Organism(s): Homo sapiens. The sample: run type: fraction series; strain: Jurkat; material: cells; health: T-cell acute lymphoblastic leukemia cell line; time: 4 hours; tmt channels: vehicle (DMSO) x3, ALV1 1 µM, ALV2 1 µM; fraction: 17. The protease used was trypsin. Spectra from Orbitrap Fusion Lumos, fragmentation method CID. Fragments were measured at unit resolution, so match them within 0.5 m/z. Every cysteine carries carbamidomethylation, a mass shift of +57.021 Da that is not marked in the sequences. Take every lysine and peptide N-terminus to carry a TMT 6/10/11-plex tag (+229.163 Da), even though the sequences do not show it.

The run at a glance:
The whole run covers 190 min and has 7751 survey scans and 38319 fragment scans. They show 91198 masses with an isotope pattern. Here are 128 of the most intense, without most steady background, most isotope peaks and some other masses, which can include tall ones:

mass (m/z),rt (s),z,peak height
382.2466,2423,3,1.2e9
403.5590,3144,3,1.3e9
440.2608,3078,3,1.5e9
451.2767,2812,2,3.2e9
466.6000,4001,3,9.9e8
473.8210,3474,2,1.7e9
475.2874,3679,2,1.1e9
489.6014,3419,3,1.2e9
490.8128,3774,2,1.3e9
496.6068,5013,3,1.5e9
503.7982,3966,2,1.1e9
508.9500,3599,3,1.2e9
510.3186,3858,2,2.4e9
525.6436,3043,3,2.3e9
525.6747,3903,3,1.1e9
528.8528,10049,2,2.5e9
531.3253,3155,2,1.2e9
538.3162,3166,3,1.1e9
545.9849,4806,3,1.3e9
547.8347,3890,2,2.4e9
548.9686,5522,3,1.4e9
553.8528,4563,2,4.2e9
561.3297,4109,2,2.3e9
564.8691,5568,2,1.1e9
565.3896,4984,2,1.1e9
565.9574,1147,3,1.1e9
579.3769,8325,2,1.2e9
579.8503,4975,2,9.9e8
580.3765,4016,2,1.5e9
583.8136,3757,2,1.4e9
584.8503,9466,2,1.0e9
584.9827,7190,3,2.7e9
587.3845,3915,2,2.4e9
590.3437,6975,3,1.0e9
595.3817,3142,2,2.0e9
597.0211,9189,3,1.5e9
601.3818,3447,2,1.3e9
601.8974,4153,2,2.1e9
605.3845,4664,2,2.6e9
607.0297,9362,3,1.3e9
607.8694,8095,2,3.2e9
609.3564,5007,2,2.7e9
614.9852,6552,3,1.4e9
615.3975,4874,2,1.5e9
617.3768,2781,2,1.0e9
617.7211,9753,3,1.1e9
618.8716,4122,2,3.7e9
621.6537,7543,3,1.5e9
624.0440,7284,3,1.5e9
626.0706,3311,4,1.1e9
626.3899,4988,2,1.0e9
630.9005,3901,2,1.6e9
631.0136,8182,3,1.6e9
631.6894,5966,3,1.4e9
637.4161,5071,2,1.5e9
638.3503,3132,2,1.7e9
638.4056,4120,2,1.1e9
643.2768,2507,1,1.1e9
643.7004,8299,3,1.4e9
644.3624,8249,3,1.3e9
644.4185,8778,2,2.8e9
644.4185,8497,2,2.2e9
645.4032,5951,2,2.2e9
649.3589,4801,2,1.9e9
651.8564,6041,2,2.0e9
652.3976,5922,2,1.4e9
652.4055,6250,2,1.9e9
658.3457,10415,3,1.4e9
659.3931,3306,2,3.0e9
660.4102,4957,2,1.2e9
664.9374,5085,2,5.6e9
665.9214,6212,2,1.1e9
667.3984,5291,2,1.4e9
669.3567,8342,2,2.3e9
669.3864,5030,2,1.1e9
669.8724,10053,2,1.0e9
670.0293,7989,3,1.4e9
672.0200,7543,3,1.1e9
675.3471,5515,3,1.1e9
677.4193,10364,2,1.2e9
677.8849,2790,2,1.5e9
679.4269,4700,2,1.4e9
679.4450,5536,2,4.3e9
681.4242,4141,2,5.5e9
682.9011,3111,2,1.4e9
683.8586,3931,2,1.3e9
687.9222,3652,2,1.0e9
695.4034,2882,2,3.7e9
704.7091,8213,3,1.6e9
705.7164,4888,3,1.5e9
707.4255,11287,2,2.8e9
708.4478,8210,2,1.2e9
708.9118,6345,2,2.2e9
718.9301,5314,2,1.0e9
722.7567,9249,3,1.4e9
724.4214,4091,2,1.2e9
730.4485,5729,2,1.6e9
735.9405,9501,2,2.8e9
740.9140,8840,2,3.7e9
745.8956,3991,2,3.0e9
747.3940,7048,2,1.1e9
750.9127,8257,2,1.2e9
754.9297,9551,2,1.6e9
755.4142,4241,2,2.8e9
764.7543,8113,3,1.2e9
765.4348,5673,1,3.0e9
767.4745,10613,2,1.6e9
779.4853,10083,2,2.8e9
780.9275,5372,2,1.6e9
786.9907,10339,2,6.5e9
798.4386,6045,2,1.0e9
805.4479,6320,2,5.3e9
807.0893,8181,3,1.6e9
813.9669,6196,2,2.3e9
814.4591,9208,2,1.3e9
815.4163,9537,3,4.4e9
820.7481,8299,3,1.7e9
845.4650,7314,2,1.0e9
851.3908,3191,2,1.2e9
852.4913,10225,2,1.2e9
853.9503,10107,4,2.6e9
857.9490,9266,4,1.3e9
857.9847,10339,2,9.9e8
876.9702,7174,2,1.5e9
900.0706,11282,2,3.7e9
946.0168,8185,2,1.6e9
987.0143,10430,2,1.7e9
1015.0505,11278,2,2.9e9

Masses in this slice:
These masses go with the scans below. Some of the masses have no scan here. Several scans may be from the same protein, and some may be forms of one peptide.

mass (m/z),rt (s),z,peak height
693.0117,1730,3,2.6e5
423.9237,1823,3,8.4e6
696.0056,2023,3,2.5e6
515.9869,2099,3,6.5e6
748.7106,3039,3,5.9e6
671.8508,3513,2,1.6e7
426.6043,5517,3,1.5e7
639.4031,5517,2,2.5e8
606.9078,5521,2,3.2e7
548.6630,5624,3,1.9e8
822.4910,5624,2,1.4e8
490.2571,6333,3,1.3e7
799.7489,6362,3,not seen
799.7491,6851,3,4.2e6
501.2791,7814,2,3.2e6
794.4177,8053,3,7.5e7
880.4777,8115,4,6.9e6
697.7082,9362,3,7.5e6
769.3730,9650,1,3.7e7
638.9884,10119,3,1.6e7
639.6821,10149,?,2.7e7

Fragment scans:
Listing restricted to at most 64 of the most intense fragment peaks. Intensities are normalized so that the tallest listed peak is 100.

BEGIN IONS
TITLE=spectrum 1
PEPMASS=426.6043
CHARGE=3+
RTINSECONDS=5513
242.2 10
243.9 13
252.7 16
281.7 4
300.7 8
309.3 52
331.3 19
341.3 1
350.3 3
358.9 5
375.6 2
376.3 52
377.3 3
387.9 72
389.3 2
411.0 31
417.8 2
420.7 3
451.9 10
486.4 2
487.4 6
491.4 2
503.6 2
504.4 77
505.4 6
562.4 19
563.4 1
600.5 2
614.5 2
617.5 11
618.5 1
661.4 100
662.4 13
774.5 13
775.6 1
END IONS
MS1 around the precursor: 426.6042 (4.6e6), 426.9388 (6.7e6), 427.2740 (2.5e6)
Call: NFAVLQK
P(correct): 99%
Also possible: none found
What each peak is: 252.7 [y2++] | 281.7 [b3++] | 309.3 [y3++] | 331.3 [b4++] | 358.9 [y4++] | 376.3 [y1] | 377.3 [y1 13C] | 387.9 [b5++] | 420.7 [precursor-H2O+++] | 451.9 [b6++] | 487.4 [y2-NH3] | 491.4 [b2] | 504.4 [y2] | 505.4 [y2 13C] | 562.4 [b3] | 563.4 [b3 13C] | 600.5 [y3-NH3] | 617.5 [y3] | 618.5 [y3 13C] | 661.4 [b4] | 662.4 [b4 13C] | 774.5 [b5] | 775.6 [b5 13C]

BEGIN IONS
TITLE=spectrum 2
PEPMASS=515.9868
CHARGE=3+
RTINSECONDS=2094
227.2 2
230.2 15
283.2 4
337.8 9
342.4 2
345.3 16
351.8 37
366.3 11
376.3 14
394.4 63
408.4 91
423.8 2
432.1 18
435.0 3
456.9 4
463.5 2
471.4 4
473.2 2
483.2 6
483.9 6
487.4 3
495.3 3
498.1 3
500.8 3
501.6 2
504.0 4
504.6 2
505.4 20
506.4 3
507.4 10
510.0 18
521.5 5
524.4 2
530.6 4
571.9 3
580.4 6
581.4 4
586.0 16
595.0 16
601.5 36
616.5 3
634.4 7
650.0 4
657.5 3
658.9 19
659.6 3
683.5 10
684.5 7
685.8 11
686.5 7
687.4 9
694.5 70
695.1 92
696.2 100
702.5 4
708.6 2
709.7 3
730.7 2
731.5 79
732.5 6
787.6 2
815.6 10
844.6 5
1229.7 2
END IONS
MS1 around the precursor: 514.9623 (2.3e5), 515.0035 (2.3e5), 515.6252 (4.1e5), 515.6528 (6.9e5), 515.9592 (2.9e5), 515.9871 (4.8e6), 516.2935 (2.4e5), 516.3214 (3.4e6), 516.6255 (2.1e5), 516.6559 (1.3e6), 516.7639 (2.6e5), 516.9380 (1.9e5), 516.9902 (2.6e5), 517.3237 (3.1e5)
Call: DKIPEEK
P(correct): 99%
Also possible: none found
What each peak is: 345.3 [b1] | 351.8 [b2++] | 366.3 [y4++] | 376.3 [y1] | 408.4 [b3++] | 456.9 [b4++] | 487.4 [y2-H2O] | 505.4 [y2] | 506.4 [y2 13C] | 510.0 [precursor-H2O+++] | 521.5 [b5++] | 586.0 [b6++] | 601.5 [y6++] | 634.4 [y3] | 702.5 [b2] | 731.5 [y4] | 732.5 [y4 13C] | 787.6 [a3] | 815.6 [b3] | 844.6 [y5]

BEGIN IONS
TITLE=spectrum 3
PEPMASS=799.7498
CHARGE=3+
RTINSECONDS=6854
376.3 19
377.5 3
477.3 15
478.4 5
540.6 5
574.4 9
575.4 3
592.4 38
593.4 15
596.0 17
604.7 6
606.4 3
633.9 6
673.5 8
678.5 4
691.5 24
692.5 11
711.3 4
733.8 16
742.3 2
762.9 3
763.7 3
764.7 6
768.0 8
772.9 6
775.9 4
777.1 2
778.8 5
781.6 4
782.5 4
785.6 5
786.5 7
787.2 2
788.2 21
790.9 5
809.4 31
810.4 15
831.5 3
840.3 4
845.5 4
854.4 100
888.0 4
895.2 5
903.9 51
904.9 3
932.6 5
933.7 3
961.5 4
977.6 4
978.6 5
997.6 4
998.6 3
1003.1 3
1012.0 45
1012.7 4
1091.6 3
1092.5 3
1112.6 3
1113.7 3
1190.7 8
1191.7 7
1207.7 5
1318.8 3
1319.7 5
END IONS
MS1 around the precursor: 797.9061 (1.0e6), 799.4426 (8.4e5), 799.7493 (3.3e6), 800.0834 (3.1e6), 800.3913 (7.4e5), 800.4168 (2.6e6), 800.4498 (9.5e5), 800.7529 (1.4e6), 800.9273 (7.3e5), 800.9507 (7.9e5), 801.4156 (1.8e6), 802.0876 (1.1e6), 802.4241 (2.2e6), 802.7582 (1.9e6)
Call: GGYGGGMPANVQM(+15.99)QLVDTK
P(correct): 99%
Also possible: none found
What each peak is: 376.3 [y1] | 377.5 [y1 13C] | 477.3 [y2] | 478.4 [y2 13C] | 574.4 [y3-H2O] | 592.4 [y3] | 596.0 [b11++] | 673.5 [y4-H2O] | 678.5 [b6] | 691.5 [y4] | 692.5 [y4 13C] | 733.8 [b13++] | 809.4 [b7] | 810.4 [b7 13C] | 854.4 [b15++] | 903.9 [b16++] | 932.6 [y6] | 933.7 [y6 13C] | 977.6 [b9] | 1012.0 [b18++] | 1091.6 [b10] | 1207.7 [y8] | 1318.8 [b12]

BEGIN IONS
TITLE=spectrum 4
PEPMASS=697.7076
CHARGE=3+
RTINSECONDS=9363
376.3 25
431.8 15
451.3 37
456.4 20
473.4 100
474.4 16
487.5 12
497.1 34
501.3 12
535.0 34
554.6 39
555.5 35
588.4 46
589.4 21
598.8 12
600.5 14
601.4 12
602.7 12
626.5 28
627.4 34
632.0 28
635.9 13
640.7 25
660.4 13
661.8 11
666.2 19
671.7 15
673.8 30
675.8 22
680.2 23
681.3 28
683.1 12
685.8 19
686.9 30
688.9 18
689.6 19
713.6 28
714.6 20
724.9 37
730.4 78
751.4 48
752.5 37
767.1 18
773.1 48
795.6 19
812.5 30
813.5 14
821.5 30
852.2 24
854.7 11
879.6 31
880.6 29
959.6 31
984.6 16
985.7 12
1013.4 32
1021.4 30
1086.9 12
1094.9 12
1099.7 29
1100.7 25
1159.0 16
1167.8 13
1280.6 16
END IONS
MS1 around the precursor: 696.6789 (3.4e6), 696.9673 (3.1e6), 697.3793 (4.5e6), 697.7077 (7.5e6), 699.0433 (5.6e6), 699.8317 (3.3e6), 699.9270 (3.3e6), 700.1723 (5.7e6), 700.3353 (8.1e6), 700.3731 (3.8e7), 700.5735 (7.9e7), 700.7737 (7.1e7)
Call: LLVASVGDDLQYHFER
P(correct): 99%
Also possible: none found
What each peak is: 376.3 [y5++] | 451.3 [y3] | 456.4 [b2] | 497.1 [y7++] | 554.6 [y8++] | 588.4 [y4] | 589.4 [y4 13C] | 626.5 [b4] | 640.7 [y10++] | 713.6 [b5] | 751.4 [y5] | 879.6 [y6] | 984.6 [b8] | 985.7 [b8 13C] | 1099.7 [b9] | 1100.7 [b9 13C]

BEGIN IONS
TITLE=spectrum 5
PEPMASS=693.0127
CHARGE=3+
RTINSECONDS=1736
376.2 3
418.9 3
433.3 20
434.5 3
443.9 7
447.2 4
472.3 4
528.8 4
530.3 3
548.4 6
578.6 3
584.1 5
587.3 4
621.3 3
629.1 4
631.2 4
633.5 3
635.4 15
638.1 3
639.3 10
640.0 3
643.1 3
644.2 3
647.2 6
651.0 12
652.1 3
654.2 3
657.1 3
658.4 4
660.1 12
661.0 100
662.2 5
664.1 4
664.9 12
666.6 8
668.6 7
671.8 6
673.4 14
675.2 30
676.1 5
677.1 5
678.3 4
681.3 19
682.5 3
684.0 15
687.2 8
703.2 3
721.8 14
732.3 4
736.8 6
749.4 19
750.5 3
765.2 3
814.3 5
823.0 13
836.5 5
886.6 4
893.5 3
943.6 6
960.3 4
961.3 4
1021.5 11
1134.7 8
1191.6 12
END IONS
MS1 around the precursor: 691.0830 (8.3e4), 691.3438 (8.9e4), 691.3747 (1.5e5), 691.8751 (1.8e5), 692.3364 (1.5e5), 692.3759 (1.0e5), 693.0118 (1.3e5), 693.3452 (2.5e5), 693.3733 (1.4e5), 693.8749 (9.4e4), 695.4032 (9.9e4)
Call: GCPEYGQLGHNSDGK
P(correct): 99%
Also possible: none found
What each peak is: 433.3 [y2] | 434.5 [y2 13C] | 447.2 [b2] | 472.3 [y7++] | 528.8 [y8++] | 548.4 [y3] | 621.3 [y10++] | 635.4 [y4] | 664.9 [b10++] | 673.4 [b4] | 687.2 [precursor-H2O+++] | 721.8 [b11++] | 749.4 [y5] | 750.5 [y5 13C] | 823.0 [b13++] | 836.5 [b5] | 886.6 [y6] | 893.5 [b6] | 943.6 [y7] | 1021.5 [b7] | 1134.7 [b8] | 1191.6 [b9]

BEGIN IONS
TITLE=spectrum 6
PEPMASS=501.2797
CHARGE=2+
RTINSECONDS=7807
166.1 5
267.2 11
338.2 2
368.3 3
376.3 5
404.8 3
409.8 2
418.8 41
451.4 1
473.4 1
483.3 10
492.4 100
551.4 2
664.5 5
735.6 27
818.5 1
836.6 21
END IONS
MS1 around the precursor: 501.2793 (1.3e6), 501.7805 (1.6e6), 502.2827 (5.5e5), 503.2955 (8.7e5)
Call: GTYLATF
P(correct): 99%
Also possible: none found
What each peak is: 166.1 [y1] | 267.2 [y2] | 338.2 [y3] | 451.4 [y4] | 492.4 [precursor-H2O++] | 551.4 [b3] | 664.5 [b4] | 735.6 [b5] | 818.5 [b6-H2O] | 836.6 [b6]

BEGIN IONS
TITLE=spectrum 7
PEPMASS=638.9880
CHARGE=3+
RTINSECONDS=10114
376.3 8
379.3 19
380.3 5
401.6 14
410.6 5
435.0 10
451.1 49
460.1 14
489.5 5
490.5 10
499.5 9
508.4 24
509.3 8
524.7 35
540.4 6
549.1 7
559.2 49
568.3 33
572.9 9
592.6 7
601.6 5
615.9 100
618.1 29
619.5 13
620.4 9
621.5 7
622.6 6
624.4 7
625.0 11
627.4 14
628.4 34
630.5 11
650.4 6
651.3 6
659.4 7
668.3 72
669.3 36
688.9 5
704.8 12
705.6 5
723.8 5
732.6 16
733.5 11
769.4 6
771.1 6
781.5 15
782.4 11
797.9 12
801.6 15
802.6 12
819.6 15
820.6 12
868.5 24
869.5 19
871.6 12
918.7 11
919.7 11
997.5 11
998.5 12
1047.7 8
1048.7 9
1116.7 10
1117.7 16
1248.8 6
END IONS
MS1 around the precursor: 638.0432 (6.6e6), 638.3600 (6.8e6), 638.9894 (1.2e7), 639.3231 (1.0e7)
Call: FEILSVESLCEGM(+15.99)R
P(correct): 99%
Also possible: none found
What each peak is: 379.3 [y3] | 380.3 [y3 13C] | 435.0 [y7++] | 499.5 [y8++] | 508.4 [y4] | 509.3 [y4 13C] | 524.7 [b7++] | 549.1 [y9++] | 559.2 [b8-H2O++] | 568.3 [b8++] | 592.6 [y10++] | 619.5 [b3] | 624.4 [b9++] | 650.4 [y5-H2O] | 668.3 [y5] | 669.3 [y5 13C] | 705.6 [y12++] | 732.6 [b4] | 781.5 [y6] | 801.6 [b5-H2O] | 819.6 [b5] | 868.5 [y7] | 918.7 [b6] | 997.5 [y8] | 1047.7 [b7] | 1116.7 [b8-H2O]

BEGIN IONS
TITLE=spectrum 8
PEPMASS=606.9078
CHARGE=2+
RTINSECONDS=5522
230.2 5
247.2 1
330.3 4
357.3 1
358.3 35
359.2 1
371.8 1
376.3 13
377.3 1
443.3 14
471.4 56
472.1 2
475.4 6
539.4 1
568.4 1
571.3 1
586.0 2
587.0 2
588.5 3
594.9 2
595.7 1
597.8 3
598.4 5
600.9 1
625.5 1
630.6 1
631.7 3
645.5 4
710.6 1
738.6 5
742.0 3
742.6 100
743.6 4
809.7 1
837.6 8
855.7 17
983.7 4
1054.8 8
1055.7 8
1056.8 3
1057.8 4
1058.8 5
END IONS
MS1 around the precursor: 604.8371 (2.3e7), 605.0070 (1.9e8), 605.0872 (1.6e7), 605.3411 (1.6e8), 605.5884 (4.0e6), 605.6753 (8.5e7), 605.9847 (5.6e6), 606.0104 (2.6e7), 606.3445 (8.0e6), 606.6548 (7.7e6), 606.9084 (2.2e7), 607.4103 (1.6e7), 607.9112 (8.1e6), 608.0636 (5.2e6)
Call: QIPGLVK
P(correct): 99%
Also possible: none found
What each peak is: 330.3 [a1] | 358.3 [b1] | 359.2 [b1 13C] | 376.3 [y1] | 377.3 [y1 13C] | 443.3 [a2] | 471.4 [b2] | 475.4 [y2] | 568.4 [b3] | 588.5 [y3] | 625.5 [b4] | 645.5 [y4] | 738.6 [b5] | 742.6 [y5] | 743.6 [y5 13C] | 837.6 [b6] | 855.7 [y6]

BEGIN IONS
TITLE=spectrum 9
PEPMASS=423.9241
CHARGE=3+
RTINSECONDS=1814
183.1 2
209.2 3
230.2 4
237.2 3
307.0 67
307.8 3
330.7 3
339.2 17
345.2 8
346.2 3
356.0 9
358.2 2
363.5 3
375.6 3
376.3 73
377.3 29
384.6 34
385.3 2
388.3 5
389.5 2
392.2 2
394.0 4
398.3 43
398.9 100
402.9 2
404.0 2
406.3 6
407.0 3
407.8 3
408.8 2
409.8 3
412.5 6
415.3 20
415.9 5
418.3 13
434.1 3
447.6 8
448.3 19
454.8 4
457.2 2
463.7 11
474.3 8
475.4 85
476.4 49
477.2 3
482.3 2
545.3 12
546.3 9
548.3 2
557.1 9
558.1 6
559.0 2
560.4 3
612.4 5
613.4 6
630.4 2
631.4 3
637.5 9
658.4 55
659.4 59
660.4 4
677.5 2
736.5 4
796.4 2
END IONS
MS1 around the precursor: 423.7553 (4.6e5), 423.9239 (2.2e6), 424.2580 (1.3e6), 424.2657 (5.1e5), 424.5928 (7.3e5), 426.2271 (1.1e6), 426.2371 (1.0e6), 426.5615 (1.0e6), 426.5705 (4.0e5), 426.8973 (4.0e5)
Call: DEALHVK
P(correct): 99%
Also possible: none found
What each peak is: 307.0 [y3++] | 345.2 [b1] | 363.5 [y4++] | 376.3 [y1] | 398.3 [b5++] | 398.9 [y5++] | 418.3 [precursor-H2O+++] | 463.7 [y6++] | 474.3 [b2] | 475.4 [y2] | 545.3 [b3] | 612.4 [y3] | 658.4 [b4]

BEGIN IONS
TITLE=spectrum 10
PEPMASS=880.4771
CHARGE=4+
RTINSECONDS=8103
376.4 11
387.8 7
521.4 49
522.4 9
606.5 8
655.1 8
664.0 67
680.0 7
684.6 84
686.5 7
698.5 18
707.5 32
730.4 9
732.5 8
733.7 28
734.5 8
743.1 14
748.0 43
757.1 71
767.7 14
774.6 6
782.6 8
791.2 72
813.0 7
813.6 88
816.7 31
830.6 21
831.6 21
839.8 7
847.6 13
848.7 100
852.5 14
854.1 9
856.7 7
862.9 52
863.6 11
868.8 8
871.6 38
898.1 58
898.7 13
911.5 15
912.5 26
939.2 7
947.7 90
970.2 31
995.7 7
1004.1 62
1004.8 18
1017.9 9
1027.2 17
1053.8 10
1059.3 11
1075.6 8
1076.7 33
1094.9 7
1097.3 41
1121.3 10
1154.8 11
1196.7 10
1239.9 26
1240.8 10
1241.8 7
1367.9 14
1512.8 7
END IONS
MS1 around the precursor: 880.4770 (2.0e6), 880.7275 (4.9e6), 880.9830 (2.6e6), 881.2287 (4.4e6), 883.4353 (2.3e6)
Call: DRPQEADGIDSVIVVDNVPQVGPDRLEK
P(correct): 99%
Also possible: none found
What each peak is: 376.4 [y1] | 387.8 [y4++] | 521.4 [b7++] | 606.5 [b9++] | 664.0 [b10++] | 684.6 [y10++] | 698.5 [a4 or b11-H2O++] | 707.5 [b11++] | 757.1 [b12++] | 774.6 [y4] | 791.2 [y12++] | 813.6 [b13++] | 848.7 [y13++] | 854.1 [b14-H2O++] | 862.9 [b14++] | 898.1 [y14++] | 912.5 [b15++] | 947.7 [y15++] | 970.2 [b16++] | 1004.1 [y16++] | 1027.2 [b17++] | 1053.8 [y17++] | 1059.3 [y27+++] | 1076.7 [b18++] | 1097.3 [y18++] | 1154.8 [y19++] | 1239.9 [y21++] | 1367.9 [y10] | 1512.8 [b12]

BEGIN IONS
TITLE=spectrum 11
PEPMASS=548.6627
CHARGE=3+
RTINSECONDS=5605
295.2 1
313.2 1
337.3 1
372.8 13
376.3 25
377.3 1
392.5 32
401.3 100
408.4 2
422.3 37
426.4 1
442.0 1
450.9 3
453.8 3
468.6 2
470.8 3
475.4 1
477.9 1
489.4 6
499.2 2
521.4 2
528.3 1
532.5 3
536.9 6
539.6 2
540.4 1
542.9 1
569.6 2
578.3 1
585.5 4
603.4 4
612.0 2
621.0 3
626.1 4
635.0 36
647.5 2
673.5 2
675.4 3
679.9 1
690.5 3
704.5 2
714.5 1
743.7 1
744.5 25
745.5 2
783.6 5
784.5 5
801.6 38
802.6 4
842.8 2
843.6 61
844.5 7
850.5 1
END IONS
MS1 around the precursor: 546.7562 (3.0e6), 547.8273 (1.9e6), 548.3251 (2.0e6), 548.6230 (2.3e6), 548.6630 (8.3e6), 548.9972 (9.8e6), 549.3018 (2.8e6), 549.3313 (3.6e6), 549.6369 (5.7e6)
Call: DLASGAVPTNLK
P(correct): 99%
Also possible: none found
What each peak is: 372.8 [b6++] | 376.3 [y1] | 377.3 [y1 13C] | 401.3 [y5++] | 422.3 [b7++] | 450.9 [y6++] | 489.4 [y2] | 521.4 [b9++] | 603.4 [y3] | 635.0 [b11++] | 673.5 [b5] | 744.5 [b6] | 745.5 [b6 13C] | 783.6 [y5-H2O] | 801.6 [y5] | 802.6 [y5 13C] | 843.6 [b7] | 844.5 [b7 13C]

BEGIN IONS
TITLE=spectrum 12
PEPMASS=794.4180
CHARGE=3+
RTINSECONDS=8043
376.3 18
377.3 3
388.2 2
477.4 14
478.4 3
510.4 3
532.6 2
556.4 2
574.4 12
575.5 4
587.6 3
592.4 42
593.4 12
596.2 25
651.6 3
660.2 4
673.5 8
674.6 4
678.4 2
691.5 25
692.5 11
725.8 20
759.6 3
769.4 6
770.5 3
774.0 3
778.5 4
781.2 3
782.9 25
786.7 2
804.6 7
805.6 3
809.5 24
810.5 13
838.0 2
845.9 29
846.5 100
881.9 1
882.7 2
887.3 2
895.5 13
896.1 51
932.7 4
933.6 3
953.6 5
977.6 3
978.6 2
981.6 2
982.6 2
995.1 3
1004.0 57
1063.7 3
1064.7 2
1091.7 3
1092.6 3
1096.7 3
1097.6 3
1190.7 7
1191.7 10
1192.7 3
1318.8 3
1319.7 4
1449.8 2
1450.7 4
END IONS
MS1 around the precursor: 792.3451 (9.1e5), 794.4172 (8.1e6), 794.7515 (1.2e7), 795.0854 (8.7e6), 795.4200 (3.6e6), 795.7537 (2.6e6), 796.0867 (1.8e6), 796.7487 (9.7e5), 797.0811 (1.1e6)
Relative to scan 3, the neutral mass is about 16.00 Da lighter. The peaks in common include scan 3's b9, b10, b12, y1, y2, y3, y4 and y6. Shifted by that mass, divided by the ion's charge: scan 3's b13++ to 725.8, b15++ to 845.9, b16++ to 895.5, y8 to 1191.7.
Call: GGYGGGMPANVQMQLVDTK
P(correct): 99%
Also possible: none found
What each peak is: 376.3 [y1] | 377.3 [y1 13C] | 477.4 [y2] | 478.4 [y2 13C] | 574.4 [y3-H2O] | 592.4 [y3] | 596.2 [b11++ or y8++] | 673.5 [y4-H2O] | 674.6 [y4-H2O 13C] | 678.4 [b6] | 691.5 [y4] | 692.5 [y4 13C] | 725.8 [b13++] | 786.7 [y5-H2O] | 804.6 [y5] | 805.6 [y5 13C] | 809.5 [b7] | 810.5 [b7 13C] | 845.9 [b15++] | 895.5 [b16++] | 932.7 [y6] | 933.6 [y6 13C] | 977.6 [b9] | 978.6 [b9 13C] | 1063.7 [y7] | 1064.7 [y7 13C] | 1091.7 [b10] | 1190.7 [b11] | 1191.7 [y8] | 1192.7 [y8 13C] | 1318.8 [b12] | 1449.8 [b13]

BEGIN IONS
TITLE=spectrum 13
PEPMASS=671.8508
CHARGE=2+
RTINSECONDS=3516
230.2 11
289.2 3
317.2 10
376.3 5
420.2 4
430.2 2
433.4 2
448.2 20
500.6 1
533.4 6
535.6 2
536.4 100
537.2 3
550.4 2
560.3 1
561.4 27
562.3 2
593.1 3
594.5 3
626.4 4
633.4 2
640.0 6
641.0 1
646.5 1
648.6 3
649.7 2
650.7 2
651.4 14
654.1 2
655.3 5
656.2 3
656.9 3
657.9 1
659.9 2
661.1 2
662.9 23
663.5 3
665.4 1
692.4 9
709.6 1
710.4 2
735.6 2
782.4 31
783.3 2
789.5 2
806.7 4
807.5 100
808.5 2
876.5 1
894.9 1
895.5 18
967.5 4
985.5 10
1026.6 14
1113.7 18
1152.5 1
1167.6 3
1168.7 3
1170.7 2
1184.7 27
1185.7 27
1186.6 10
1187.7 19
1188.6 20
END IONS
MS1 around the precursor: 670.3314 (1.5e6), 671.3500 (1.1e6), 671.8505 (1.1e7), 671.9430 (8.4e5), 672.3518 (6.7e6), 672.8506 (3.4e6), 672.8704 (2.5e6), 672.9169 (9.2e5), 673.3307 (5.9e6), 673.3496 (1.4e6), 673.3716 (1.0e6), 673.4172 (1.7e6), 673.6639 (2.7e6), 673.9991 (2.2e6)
Call: SMIMDCK
P(correct): 99%
Also possible: none found
What each peak is: 289.2 [a1] | 317.2 [b1] | 376.3 [y1] | 420.2 [a2] | 448.2 [b2] | 533.4 [a3] | 536.4 [y2] | 537.2 [y2 13C] | 561.4 [b3] | 562.3 [b3 13C] | 651.4 [y3] | 662.9 [precursor-H2O++] | 692.4 [b4] | 782.4 [y4] | 783.3 [y4 13C] | 789.5 [b5-H2O] | 807.5 [b5] | 808.5 [b5 13C] | 895.5 [y5] | 967.5 [b6] | 1026.6 [y6]

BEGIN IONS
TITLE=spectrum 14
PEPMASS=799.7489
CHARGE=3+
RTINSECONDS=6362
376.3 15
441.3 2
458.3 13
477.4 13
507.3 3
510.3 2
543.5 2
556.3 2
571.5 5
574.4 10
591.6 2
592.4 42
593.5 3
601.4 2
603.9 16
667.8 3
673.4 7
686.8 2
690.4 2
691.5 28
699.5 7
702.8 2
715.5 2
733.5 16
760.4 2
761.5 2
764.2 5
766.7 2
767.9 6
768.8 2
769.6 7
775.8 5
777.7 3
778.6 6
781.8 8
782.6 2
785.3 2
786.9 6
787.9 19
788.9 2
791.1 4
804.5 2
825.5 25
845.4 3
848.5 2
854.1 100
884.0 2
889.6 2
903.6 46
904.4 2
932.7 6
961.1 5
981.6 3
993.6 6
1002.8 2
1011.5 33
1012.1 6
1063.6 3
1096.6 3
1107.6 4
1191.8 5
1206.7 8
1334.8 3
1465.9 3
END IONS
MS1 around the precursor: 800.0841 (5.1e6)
Same precursor as scan 3, but 8 min earlier. A modification may sit on another residue here, which would move the fragments between the two sites. Shared peaks include scan 3's b15++, b16++, b18++, y1, y2, y3, y4 and y6.
Call: GGYGGGM(+15.99)PANVQMQLVDTK
P(correct): 99%
Also possible: none found
What each peak is: 376.3 [y1] | 477.4 [y2] | 507.3 [b3] | 574.4 [y3-H2O] | 592.4 [y3] | 593.5 [y3 13C] | 603.9 [b11++] | 667.8 [b12++] | 673.4 [y4-H2O] | 691.5 [y4] | 733.5 [b13++] | 804.5 [y5] | 825.5 [b7] | 854.1 [b15++] | 903.6 [b16++] | 932.7 [y6] | 961.1 [b17++] | 993.6 [b9] | 1011.5 [b18++] | 1063.6 [y7] | 1107.6 [b10] | 1191.8 [y8] | 1206.7 [b11] | 1334.8 [b12] | 1465.9 [b13]

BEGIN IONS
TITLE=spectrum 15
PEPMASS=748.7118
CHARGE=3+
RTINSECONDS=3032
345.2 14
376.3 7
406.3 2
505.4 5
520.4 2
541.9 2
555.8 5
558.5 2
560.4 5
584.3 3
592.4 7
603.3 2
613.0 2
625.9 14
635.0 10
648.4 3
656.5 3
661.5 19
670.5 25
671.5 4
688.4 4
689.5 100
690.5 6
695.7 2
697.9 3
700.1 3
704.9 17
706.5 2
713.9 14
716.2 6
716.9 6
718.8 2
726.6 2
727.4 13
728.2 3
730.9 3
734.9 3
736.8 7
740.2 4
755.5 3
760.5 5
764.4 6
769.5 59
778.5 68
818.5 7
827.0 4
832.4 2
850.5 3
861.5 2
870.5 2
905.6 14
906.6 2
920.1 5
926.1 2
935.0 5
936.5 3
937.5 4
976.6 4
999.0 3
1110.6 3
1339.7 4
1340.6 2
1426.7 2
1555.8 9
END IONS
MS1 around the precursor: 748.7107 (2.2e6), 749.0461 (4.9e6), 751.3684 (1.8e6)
Call: not identified

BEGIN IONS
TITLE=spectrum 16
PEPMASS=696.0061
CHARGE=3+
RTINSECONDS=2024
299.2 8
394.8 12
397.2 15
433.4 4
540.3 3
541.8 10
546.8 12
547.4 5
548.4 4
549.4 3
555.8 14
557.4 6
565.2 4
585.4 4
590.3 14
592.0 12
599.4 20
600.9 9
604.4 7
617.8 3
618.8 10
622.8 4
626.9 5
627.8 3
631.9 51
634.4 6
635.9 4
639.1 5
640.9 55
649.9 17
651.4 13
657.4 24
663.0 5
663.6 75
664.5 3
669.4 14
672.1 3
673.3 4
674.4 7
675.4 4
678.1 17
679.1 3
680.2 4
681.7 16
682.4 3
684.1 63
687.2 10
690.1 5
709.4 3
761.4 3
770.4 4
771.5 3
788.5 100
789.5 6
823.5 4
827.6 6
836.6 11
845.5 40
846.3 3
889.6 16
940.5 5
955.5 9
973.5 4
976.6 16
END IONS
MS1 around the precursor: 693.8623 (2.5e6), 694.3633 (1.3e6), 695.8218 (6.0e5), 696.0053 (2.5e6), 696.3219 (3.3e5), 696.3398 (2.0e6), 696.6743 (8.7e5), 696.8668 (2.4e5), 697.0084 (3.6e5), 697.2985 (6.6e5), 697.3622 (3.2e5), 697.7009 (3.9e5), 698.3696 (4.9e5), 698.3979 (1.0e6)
Call: S(+79.97)PASSFSHSTPSGNGK
P(correct): 98%
Also possible: none found
What each peak is: 394.8 [y6++ or b6-H3PO4++] | 397.2 [b1] | 433.4 [y2] | 546.8 [b8-H2O++] | 555.8 [b8++] | 557.4 [y9++] | 565.2 [b3] | 590.3 [b9-H2O++] | 592.0 [y10-H2O++] | 599.4 [b9++] | 600.9 [y10++ or b10-H3PO4++] | 604.4 [y4] | 634.4 [b4-H2O] | 640.9 [b10-H2O++] | 663.6 [precursor-H3PO4+++] | 788.5 [y6] | 789.5 [y6 13C] | 827.6 [b14++] | 836.6 [y15-H2O++] | 845.5 [y15++] | 889.6 [y7] | 955.5 [b7-H2O] | 973.5 [b7] | 976.6 [y8]

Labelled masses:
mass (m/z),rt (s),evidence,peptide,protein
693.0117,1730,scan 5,GCPEYGQLGHNSDGK,RCC2
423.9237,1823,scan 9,DEALHVK,MAP1A
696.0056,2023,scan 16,S(+79.97)PASSFSHSTPSGNGK,MAP1A
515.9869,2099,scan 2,DKIPEEK,MAP1A
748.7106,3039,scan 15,unknown,-
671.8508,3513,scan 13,SMIMDCK,RCC2
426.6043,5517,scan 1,NFAVLQK,CLUH
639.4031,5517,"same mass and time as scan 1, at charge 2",NFAVLQK,CLUH
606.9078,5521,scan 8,QIPGLVK,CLUH
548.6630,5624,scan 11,DLASGAVPTNLK,MAP1A
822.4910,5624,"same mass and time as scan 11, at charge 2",DLASGAVPTNLK,MAP1A
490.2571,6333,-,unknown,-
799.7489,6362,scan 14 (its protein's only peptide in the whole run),GGYGGGM(+15.99)PANVQMQLVDTK,CDC42SE2 (rests on one peptide)
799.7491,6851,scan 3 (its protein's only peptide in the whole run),GGYGGGMPANVQM(+15.99)QLVDTK,CDC42SE2 (rests on one peptide)
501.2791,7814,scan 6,GTYLATF,EIF3B
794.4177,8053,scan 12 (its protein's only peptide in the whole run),GGYGGGMPANVQMQLVDTK,CDC42SE2 (rests on one peptide)
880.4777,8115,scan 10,DRPQEADGIDSVIVVDNVPQVGPDRLEK,EIF3B
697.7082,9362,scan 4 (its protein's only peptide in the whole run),LLVASVGDDLQYHFER,BLZF1 (rests on one peptide)
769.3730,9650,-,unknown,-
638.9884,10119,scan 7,FEILSVESLCEGM(+15.99)R,PDCD11
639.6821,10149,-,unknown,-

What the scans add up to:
- Scans 1 and 8: 2 peptides of Clustered mitochondria protein homolog (CLUH, O75153). These scans cover residues 296-302 and 754-760 of its 1309 residues.
- Scans 2, 9, 11 and 16: 4 peptides of Microtubule-associated protein 1A (MAP1A, P78559). These scans cover residues 298-309, 1288-1303, 1391-1397 and 1447-1453 of its 2803 residues.
- Scans 5 and 13: 2 peptides of Protein RCC2 (RCC2, Q9P258). These scans cover residues 266-272 and 279-293 of its 522 residues.
- Scans 6 and 10: 2 peptides of Eukaryotic translation initiation factor 3 subunit B (EIF3B, P55884). These scans cover residues 175-202 and 346-352 of its 814 residues.